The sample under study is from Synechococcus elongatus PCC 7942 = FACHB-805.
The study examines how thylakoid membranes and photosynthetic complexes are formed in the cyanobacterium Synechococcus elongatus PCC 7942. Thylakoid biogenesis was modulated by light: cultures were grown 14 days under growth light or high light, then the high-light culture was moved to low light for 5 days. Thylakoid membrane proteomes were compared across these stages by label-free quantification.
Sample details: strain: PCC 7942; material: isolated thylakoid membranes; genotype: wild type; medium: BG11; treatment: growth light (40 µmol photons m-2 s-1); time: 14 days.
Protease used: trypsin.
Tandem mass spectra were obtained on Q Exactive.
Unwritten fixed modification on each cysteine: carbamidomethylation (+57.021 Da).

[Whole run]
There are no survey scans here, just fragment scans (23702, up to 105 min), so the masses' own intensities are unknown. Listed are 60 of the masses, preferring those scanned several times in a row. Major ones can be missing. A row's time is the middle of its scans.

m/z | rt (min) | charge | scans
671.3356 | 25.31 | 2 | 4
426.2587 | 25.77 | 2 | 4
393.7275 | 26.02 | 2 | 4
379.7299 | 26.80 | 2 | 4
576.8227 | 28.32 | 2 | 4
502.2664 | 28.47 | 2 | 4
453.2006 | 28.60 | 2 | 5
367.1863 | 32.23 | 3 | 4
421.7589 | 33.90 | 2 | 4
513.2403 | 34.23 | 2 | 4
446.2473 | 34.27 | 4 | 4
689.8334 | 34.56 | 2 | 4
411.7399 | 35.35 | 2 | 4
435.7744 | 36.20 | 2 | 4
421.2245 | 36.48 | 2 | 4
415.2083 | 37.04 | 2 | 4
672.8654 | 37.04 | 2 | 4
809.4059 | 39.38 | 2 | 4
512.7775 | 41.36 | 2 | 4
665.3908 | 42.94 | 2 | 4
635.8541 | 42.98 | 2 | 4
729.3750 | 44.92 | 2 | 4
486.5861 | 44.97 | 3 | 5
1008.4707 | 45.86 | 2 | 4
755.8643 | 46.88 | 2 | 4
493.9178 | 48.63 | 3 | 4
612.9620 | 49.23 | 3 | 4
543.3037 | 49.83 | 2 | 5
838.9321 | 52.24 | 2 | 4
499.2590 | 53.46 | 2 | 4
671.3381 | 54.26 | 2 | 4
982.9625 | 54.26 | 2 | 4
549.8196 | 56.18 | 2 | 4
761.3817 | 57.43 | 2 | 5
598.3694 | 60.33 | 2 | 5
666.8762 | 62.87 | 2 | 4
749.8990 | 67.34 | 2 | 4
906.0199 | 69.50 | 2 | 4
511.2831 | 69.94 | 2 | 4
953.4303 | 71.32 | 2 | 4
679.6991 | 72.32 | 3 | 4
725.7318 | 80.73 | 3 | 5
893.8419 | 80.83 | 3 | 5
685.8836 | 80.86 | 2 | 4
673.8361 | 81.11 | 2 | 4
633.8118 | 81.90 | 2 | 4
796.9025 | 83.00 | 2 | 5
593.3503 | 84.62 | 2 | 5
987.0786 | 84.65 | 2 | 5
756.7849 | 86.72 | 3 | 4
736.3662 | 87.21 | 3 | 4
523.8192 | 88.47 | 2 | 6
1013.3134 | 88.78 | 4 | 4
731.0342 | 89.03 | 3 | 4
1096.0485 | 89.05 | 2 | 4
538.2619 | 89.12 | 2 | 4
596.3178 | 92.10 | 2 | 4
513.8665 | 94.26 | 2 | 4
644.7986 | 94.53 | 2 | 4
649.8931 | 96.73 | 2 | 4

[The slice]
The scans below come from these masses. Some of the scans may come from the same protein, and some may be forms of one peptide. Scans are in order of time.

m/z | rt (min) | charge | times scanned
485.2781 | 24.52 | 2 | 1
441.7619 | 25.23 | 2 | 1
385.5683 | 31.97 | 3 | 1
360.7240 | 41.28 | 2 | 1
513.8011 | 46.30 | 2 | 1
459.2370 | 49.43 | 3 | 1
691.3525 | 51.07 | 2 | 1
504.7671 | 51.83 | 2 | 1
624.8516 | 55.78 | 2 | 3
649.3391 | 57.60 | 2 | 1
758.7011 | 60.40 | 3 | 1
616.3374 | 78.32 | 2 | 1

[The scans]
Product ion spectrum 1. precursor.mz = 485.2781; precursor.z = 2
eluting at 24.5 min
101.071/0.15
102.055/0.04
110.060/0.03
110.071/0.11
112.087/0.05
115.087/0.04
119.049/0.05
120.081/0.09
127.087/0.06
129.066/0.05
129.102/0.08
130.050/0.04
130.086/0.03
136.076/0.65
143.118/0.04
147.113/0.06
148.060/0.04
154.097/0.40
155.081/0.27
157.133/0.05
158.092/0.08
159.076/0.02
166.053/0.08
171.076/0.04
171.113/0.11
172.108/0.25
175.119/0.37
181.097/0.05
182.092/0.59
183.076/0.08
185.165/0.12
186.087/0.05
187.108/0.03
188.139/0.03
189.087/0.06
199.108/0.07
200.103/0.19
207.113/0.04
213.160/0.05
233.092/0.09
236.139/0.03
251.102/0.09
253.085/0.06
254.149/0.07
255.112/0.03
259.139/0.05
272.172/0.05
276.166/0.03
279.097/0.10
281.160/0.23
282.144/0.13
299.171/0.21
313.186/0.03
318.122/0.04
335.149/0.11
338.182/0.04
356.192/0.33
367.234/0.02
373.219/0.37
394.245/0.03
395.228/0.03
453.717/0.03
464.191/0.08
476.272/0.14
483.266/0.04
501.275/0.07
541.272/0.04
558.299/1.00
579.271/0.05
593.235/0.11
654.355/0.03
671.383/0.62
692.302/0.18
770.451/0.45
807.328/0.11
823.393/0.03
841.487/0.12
Fragment assignments:
558.299: y5
671.383: y6
182.092: b2-18
770.451: y7
373.219: y3
175.119: y1
356.192: y3-17
172.108: a2
281.160: b3-18
299.171: b3
200.103: b2
101.071: a1
476.272: p-18^2
282.144: b3-17
185.165: internal-VI-28
841.487: y8
171.113: internal-AV
183.076: b2-17
158.092: y1-17
501.275: y4
199.108: internal-PT
112.087: imm. R-17
186.087: internal-GQ
213.160: internal-VI
181.097: internal-PT-18
259.139: y2-17
483.266: y4-18
541.272: y5-17
143.118: internal-AV-28
395.228: b4-17
276.166: y2
654.355: y6-17
394.245: b4-18
Putative IDs: {"QAVIGQPTR": "99%"}

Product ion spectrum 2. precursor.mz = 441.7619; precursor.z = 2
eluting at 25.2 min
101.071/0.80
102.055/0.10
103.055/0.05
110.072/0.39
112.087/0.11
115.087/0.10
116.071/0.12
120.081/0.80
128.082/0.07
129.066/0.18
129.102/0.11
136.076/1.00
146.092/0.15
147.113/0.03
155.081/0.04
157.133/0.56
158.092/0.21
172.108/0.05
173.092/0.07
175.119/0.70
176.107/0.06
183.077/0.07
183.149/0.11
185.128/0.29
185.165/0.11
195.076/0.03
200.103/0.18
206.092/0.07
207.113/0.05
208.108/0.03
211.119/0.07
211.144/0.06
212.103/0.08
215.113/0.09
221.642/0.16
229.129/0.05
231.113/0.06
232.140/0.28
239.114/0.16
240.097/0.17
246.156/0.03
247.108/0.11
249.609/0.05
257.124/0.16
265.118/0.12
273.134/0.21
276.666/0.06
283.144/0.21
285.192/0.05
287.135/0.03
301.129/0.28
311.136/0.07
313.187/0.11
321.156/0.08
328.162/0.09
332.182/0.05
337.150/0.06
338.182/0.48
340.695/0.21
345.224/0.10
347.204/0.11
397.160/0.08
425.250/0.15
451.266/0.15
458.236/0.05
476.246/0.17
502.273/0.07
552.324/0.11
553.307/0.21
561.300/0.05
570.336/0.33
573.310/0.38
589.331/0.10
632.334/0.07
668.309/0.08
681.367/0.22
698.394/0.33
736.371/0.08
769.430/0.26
Fragment assignments:
101.071: imm. Q
175.119: y1
157.133: a2
570.336: y5
698.394: y6
185.128: b2
232.140: y2
769.430: y7
681.367: y6-17
553.307: y5-17
158.092: y1-17
221.642: y4^2
425.250: y4-17
313.187: b3
112.087: imm. R-17
345.224: y3
215.113: y2-17
328.162: internal-AQQ
285.192: a3
Putative IDs: {"LAQQPLGR": "99%"}

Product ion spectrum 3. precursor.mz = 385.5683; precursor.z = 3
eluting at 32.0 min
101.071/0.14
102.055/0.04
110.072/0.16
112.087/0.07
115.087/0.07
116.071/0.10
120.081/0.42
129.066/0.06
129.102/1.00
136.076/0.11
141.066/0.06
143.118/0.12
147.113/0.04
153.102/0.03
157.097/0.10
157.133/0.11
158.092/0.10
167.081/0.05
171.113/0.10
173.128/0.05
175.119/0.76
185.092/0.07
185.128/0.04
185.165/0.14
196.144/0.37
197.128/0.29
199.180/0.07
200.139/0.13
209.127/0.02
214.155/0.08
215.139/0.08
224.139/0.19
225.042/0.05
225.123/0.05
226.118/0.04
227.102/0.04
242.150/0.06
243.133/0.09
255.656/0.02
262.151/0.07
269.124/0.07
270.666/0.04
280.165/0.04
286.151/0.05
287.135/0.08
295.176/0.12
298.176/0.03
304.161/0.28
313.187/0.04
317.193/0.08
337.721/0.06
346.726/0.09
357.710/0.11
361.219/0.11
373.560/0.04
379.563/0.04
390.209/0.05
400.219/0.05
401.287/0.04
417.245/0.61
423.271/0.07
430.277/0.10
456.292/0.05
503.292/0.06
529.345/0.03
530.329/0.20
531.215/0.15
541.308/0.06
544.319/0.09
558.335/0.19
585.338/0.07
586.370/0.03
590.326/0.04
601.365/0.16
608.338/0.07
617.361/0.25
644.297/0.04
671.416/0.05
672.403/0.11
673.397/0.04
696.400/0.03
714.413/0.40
Fragment assignments:
175.119: y1
417.245: y3
714.413: y6
304.161: y2
617.361: y5
530.329: y4
224.139: b2-18
101.071: a1
295.176: b3-18
357.710: y6^2
361.219: b7-17^2
158.092: y1-17
214.155: a2
287.135: y2-17
608.338: b6-17
423.271: b4-18
112.087: imm. R-17
242.150: b2
400.219: y3-17
225.123: b2-17
286.151: y2-18
313.187: b3
379.563: p-18^3
280.165: internal-PSI-18
102.055: imm. E
298.176: internal-PSI
696.400: y6-18
209.127: y3^2
Putative IDs: {"QLAKPSIIER": "99%"}

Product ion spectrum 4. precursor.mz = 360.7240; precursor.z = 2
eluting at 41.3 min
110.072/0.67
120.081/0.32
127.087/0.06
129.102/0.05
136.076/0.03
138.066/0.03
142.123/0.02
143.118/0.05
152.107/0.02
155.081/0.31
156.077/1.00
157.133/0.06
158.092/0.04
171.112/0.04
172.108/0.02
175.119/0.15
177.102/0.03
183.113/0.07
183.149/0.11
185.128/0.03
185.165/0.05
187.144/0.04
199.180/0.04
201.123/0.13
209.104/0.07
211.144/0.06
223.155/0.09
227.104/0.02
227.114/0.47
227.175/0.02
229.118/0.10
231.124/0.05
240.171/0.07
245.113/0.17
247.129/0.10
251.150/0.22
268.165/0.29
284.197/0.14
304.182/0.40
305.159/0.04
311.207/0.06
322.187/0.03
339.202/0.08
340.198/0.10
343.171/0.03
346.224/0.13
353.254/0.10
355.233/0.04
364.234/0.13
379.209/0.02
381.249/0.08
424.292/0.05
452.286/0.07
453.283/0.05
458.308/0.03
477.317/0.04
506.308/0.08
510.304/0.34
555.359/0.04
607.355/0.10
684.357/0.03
Fragment assignments:
156.077: y1
110.072: imm. H
227.114: y2
304.182: y6^2
510.304: y5
155.081: internal-PG
268.165: b3
284.197: internal-GLI
183.149: a2
607.355: y6
353.254: a4
340.198: y3
381.249: b4
209.104: y2-18
452.286: internal-PGLIA
240.171: a3
157.133: internal-IA-28
127.087: internal-PG-28
211.144: b2
453.283: y4
143.118: internal-GL-28
171.112: internal-GL
355.233: internal-GLIA
199.180: internal-LI-28
322.187: y3-18
138.066: y1-18
185.128: internal-IA
227.175: internal-LI
Putative IDs: {"LPGLIAH": "99%"}

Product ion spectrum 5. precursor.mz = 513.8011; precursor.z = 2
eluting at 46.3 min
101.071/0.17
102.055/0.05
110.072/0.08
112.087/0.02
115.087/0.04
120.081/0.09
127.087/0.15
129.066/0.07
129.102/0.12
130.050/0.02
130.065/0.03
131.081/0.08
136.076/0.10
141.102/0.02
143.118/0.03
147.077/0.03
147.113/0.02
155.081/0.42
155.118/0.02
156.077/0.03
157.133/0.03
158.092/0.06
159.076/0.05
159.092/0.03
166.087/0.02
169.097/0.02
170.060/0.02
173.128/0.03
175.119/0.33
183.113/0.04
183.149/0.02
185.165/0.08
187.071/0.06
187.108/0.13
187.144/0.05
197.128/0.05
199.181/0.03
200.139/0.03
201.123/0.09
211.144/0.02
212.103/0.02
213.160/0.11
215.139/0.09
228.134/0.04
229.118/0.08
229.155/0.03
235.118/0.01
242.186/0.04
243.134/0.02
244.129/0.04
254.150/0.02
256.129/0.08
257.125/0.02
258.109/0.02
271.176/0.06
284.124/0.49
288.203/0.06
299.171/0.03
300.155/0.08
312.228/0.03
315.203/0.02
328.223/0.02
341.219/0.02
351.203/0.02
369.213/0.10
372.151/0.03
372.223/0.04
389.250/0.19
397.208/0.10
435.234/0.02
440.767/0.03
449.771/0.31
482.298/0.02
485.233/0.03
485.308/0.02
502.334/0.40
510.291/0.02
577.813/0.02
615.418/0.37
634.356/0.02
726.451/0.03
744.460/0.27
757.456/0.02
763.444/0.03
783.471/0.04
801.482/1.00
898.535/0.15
Fragment assignments:
801.482: y7
284.124: internal-PGE
155.081: internal-PG
502.334: y4
615.418: y5
175.119: y1
449.771: y8^2
744.460: y6
389.250: y3
101.071: a2
898.535: y8
127.087: internal-PG-28
397.208: internal-PGEI
215.139: internal-LT
300.155: internal-GEI
129.066: b2
271.176: y2-17
187.071: internal-GE
158.092: y1-17
288.203: y2
159.076: internal-GE-28
197.128: internal-LT-18
187.144: internal-LT-28
102.055: imm. E
783.471: y7-18
372.223: y3-17
726.451: y6-18
440.767: y8-18^2
243.134: internal-EI
485.308: y4-17
112.087: imm. R-17
169.097: internal-AP
141.102: internal-AP-28
328.223: internal-ILT
510.291: internal-PGEIL
Putative IDs: {"GAPGEILTLR": "99%"}

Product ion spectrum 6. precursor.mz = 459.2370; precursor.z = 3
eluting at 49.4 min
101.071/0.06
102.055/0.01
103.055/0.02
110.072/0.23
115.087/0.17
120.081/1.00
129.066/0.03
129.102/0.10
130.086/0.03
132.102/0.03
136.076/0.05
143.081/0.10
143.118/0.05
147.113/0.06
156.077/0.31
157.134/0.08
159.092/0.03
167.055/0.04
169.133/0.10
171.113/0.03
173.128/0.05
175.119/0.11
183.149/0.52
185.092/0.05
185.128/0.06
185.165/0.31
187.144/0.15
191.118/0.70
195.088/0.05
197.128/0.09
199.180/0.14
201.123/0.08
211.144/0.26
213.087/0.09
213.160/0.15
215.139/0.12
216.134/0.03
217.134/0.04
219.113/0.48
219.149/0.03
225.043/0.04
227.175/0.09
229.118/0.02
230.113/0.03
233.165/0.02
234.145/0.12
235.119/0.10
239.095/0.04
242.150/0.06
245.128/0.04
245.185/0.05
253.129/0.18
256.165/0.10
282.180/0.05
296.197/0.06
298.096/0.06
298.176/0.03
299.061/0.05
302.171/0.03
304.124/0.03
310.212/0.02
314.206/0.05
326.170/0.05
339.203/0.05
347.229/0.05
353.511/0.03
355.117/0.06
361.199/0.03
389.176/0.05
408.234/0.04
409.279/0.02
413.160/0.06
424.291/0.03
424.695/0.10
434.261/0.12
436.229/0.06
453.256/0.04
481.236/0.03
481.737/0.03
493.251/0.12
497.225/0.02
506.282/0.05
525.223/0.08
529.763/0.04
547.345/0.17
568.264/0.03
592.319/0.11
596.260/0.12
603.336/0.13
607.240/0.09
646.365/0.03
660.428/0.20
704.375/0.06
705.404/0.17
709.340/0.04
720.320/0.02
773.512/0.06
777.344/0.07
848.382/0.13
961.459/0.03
Fragment assignments:
120.081: imm. F
191.118: a2
219.113: b2
156.077: y1
110.072: imm. H
253.129: y2
848.382: y8
424.695: y8^2
235.119: y2-18
607.240: y5
777.344: y7
413.160: y3
242.150: internal-LAG
355.117: internal-GHC
339.203: internal-PLAG
282.180: internal-PLA
389.176: y7^2
529.763: y10^2
481.737: y9^2 13C
481.236: y9^2
353.511: y10^3
304.124: y5^2
961.459: y9
310.212: internal-VPL
720.320: y6
Putative IDs: {"AFVPLAGLGHCPH": "99%"}

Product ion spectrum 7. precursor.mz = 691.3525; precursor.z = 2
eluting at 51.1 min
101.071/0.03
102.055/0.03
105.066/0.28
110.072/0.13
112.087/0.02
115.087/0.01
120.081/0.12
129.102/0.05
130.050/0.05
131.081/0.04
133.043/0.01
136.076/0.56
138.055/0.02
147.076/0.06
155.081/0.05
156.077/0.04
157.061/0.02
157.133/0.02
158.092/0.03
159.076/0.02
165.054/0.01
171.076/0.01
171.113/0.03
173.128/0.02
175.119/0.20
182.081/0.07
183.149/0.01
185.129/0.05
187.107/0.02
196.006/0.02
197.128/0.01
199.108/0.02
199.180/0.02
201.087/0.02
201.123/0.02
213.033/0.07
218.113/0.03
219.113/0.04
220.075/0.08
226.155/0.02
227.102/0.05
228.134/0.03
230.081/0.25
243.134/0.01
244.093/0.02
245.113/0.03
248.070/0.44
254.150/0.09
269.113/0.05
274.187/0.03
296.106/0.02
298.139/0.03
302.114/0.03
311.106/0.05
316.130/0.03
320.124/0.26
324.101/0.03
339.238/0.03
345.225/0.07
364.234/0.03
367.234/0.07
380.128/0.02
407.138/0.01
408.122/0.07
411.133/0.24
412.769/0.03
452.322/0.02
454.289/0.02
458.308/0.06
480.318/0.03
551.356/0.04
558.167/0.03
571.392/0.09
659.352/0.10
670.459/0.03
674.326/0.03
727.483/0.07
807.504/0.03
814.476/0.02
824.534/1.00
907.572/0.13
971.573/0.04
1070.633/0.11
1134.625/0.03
Fragment assignments:
824.534: y8
136.076: imm. Y
248.070: b2
411.133: b3
175.119: y1
907.572: y9-64
1070.633: y10-64
659.352: p-64^2
571.392: y5
254.150: internal-PGV
220.075: a2
727.483: y7
367.234: internal-PGVL
345.225: y3
458.308: y4
311.106: internal-YM[Oxidation]
155.081: internal-PG
185.129: internal-LA
971.573: y9
551.356: internal-PGVLLA
670.459: y6
324.101: internal-CY
171.113: internal-AV
558.167: b4
302.114: internal-M[Oxidation]PG
480.318: internal-PGVLL
807.504: y8-17
274.187: y2
158.092: y1-17
1134.625: y10
412.769: y8^2
157.133: internal-LA-28
296.106: internal-CY-28
112.087: imm. R-17
133.043: imm. C(cam)
Putative IDs: {"SCYM[Oxidation]PGVLLAVR": "99%"}

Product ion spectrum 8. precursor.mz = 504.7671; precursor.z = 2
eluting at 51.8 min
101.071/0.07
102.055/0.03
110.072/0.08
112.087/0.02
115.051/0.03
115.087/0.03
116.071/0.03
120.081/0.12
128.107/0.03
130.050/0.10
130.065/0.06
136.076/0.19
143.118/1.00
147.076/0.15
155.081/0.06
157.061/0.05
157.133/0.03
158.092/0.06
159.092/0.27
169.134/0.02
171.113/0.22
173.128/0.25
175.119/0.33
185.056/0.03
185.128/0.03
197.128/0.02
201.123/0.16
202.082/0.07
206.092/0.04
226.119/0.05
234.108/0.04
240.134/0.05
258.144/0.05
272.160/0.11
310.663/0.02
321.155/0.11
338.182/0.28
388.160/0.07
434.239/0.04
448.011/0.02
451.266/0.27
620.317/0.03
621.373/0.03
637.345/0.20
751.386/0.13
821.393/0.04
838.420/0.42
Fragment assignments:
143.118: a2
838.420: y6
175.119: y1
338.182: y2
159.092: imm. W
451.266: y3
173.128: internal-LS-28
171.113: b2
637.345: y4
136.076: imm. Y
201.123: internal-LS
751.386: y5
321.155: y2-17
202.082: internal-SN
388.160: internal-SNW
158.092: y1-17
240.134: b3-18
258.144: b3
434.239: y3-17
821.393: y6-17
620.317: y4-17
112.087: imm. R-17
310.663: y4-17^2
Putative IDs: {"GLSNWLYR": "99%"}

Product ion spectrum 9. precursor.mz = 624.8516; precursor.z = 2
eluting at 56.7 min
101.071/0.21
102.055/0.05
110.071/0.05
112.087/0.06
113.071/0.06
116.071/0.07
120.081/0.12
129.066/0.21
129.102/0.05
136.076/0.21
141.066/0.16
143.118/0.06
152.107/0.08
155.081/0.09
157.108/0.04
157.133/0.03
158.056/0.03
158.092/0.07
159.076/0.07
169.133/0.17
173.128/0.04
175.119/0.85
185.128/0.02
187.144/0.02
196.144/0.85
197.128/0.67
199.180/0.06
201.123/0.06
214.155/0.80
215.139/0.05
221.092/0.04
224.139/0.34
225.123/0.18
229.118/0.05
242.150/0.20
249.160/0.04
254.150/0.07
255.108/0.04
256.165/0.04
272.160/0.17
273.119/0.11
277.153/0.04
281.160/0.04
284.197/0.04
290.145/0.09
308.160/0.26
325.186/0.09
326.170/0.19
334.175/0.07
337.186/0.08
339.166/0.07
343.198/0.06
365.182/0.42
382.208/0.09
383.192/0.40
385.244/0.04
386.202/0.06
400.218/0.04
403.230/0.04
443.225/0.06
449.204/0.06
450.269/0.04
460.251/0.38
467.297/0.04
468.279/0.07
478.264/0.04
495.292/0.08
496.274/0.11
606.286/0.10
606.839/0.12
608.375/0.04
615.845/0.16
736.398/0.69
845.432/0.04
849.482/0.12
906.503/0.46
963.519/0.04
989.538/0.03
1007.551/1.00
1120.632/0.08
Fragment assignments:
1007.551: y9
175.119: y1
214.155: a2
736.398: y6
197.128: internal-LT-18
906.503: y8
383.192: b4-17
460.251: y4
224.139: b2-18
101.071: a1
136.076: imm. Y
242.150: b2
326.170: b3-17
225.123: b2-17
272.160: internal-LTG
141.066: internal-TG-18
615.845: p-18^2
849.482: y7
273.119: y2-17
496.274: b5-17
606.286: y5-17
290.145: y2
325.186: b3-18
382.208: b4-18
1120.632: y10
495.292: b5-18
159.076: internal-TG
254.150: internal-LTG-18
158.092: y1-17
334.175: internal-IYG
343.198: b3
449.204: internal-YGLD
443.225: y4-17
386.202: y3-17
201.123: internal-LD-28
112.087: imm. R-17
215.139: internal-LT
229.118: internal-LD
385.244: internal-LTGL
403.230: y3
400.218: b4
284.197: internal-GLI
221.092: internal-YG
157.108: y1-18
608.375: b6-18
277.153: internal-IY
249.160: internal-IY-28
989.538: y9-18
187.144: internal-LT-28
Putative IDs: {"QLTGLIYGLDR": "99%"}

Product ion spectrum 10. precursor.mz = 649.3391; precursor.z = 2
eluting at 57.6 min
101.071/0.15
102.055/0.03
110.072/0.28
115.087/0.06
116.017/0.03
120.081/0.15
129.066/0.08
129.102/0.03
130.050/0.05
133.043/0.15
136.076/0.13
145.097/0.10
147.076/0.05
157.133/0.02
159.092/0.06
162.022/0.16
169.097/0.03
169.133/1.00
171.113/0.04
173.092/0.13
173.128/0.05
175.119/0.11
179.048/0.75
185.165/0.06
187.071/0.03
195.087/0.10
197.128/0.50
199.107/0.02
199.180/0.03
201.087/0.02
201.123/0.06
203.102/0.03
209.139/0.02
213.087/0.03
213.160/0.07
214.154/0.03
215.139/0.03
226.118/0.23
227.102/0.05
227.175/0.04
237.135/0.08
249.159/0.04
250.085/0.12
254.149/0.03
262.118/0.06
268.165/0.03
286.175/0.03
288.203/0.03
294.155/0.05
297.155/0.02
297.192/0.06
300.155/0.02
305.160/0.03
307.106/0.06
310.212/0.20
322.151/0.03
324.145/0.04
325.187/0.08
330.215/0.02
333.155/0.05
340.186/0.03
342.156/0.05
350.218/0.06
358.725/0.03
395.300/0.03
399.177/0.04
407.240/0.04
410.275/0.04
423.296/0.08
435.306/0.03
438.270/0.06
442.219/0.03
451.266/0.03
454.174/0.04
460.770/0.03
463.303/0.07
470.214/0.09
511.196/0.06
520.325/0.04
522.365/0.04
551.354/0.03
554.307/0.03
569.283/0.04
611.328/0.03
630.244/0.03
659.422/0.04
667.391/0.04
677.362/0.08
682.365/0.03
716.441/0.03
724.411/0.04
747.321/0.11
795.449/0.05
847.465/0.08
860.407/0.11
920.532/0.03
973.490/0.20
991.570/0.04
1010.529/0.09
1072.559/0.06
Fragment assignments:
179.048: y1
110.072: imm. H
226.118: b3
310.212: internal-PVL
973.490: y9
101.071: a2
120.081: imm. F
133.043: imm. C(cam)
250.085: y2
860.407: y8
747.321: y7
129.066: b2
325.187: b4
423.296: internal-PVLL
463.303: internal-LLVH
307.106: y3
350.218: internal-LVH
297.192: a4
262.118: internal-GFG
438.270: b5
1072.559: y10
511.196: y5
333.155: internal-GFGA
342.156: internal-HGF
294.155: internal-VHG
407.240: internal-LVHG
410.275: a5
991.570: b10
522.365: internal-PVLLV
399.177: internal-HGFG
659.422: internal-PVLLVH
454.174: y4
551.354: b6
268.165: internal-APV
Putative IDs: {"GAPVLLVHGFGAC": "99%"}

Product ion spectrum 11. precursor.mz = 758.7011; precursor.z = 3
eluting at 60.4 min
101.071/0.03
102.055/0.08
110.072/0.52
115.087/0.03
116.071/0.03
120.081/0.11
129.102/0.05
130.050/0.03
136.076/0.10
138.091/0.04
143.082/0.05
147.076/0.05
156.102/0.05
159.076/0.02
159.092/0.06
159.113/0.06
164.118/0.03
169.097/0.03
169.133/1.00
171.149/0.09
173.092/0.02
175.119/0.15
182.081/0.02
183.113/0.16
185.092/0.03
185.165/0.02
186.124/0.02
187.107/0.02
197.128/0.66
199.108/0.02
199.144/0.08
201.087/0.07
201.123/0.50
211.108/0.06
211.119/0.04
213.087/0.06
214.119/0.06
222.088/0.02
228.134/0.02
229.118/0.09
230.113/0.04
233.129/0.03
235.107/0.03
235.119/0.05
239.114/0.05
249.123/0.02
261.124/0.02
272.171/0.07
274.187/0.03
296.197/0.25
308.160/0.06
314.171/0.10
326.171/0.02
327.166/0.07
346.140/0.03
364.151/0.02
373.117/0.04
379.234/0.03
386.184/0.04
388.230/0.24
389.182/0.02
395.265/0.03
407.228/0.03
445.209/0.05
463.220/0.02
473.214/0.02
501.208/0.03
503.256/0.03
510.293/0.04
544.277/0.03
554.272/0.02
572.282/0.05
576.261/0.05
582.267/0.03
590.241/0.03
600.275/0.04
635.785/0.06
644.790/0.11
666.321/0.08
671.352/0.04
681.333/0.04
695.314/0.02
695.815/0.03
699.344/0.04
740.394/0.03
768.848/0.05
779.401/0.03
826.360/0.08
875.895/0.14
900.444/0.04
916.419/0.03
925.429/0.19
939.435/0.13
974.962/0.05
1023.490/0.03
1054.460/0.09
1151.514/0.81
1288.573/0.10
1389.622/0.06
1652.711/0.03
Fragment assignments:
169.133: internal-VP-28
1151.514: y9
197.128: internal-VP
110.072: imm. H
201.123: a2
296.197: internal-VPV
388.230: y3
925.429: y15^2
175.119: y1
875.895: y14^2
939.435: y7
644.790: y10^2
120.081: imm. F
1288.573: y10
136.076: imm. Y
314.171: internal-VVD
171.149: internal-VV-28
229.118: b2
1054.460: y8
102.055: a1
666.321: y5
199.144: internal-VV
826.360: y13^2
635.785: y10-18^2
1389.622: y11
214.119: internal-NV
211.108: b2-18
213.087: internal-PD
308.160: b3-18
239.114: internal-TH
576.261: y9^2
768.848: y12^2
235.119: internal-HP
974.962: y16^2
510.293: internal-PVVVD
211.119: internal-TH-28
373.117: internal-PDC
386.184: internal-FTH
501.208: internal-DFTH
916.419: y15-18^2
1023.490: y17^2
503.256: y4
274.187: y2
779.401: y6
395.265: internal-VPVV
346.140: internal-DFT-18
695.815: y11^2 13C
407.228: b4-18
185.092: internal-PD-28
326.171: b3
463.220: internal-VDFT
364.151: internal-DFT
249.123: internal-FT
695.314: y11^2
186.124: internal-NV-28
Putative IDs: {"EVPVVVDFTHPDCIYDNVR": "99%"}

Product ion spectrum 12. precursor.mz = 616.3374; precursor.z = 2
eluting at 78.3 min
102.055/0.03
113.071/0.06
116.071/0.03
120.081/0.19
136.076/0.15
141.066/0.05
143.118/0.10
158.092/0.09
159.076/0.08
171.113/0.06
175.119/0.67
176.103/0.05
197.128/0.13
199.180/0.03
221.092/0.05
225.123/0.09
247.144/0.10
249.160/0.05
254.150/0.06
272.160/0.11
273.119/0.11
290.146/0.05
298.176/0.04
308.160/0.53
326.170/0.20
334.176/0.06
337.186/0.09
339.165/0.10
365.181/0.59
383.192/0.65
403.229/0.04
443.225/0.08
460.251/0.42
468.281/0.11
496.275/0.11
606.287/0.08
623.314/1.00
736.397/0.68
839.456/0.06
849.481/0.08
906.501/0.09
Relative to scan 9, the neutral mass is about 17.03 Da lighter. The peaks in common include scan 9's y1, y2, y3, y4, y6, y7 and y8. Shifted by that mass: scan 9's b2 to 225.123, b3 to 326.170, b4 to 383.192.
Fragment assignments:
623.314: y5
736.397: y6
175.119: y1
383.192: b4
365.181: b4-18
308.160: b3-18
460.251: y4
326.170: b3
136.076: imm. Y
197.128: a2
273.119: y2-17
468.281: a5
496.275: b5
272.160: internal-LTG
143.118: internal-GL-28
225.123: b2
906.501: y8
158.092: y1-17
159.076: internal-TG
443.225: y4-17
849.481: y7
606.287: y5-17
171.113: internal-GL
254.150: internal-LTG-18
334.176: internal-IYG
221.092: internal-YG
141.066: internal-TG-18
290.146: y2
298.176: a3
403.229: y3
Putative IDs: {"[Gln->pyro-Glu]-QLTGLIYGLDR": "99%"}

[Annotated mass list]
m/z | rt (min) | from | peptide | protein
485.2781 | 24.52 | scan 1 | QAVIGQPTR | AB hydrolase-1 domain-containing protein (Q31RQ3)
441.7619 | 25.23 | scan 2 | LAQQPLGR | AB hydrolase-1 domain-containing protein (Q31RQ3)
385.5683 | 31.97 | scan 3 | QLAKPSIIER | AB hydrolase-1 domain-containing protein (Q31RQ3)
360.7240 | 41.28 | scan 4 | LPGLIAH | dapB
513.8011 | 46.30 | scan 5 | GAPGEILTLR | dapB
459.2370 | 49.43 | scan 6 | AFVPLAGLGHCPH | AB hydrolase-1 domain-containing protein (Q31RQ3)
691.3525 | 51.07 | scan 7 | SCYM[Oxidation]PGVLLAVR | dapB
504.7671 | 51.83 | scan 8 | GLSNWLYR | AB hydrolase-1 domain-containing protein (Q31RQ3)
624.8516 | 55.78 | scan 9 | QLTGLIYGLDR | dapB
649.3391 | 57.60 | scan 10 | GAPVLLVHGFGAC | AB hydrolase-1 domain-containing protein (Q31RQ3)
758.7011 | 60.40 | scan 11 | EVPVVVDFTHPDCIYDNVR | dapB
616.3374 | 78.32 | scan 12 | [Gln->pyro-Glu]-QLTGLIYGLDR | dapB

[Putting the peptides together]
- Scans 1, 2, 3, 6, 8 and 10: 6 peptides of AB hydrolase-1 domain-containing protein (Synpcc7942_0234, Q31RQ3). These scans cover residues 61-73, 125-133, 173-180, 195-212 and 295-307 of its 330 residues.
- Scans 4, 5, 7, 9, 11 and 12: 5 peptides of 4-hydroxy-tetrahydrodipicolinate reductase (dapB, Q31LA3). These scans cover residues 76-94, 218-224, 230-239, 246-257 and 261-271 of its 273 residues.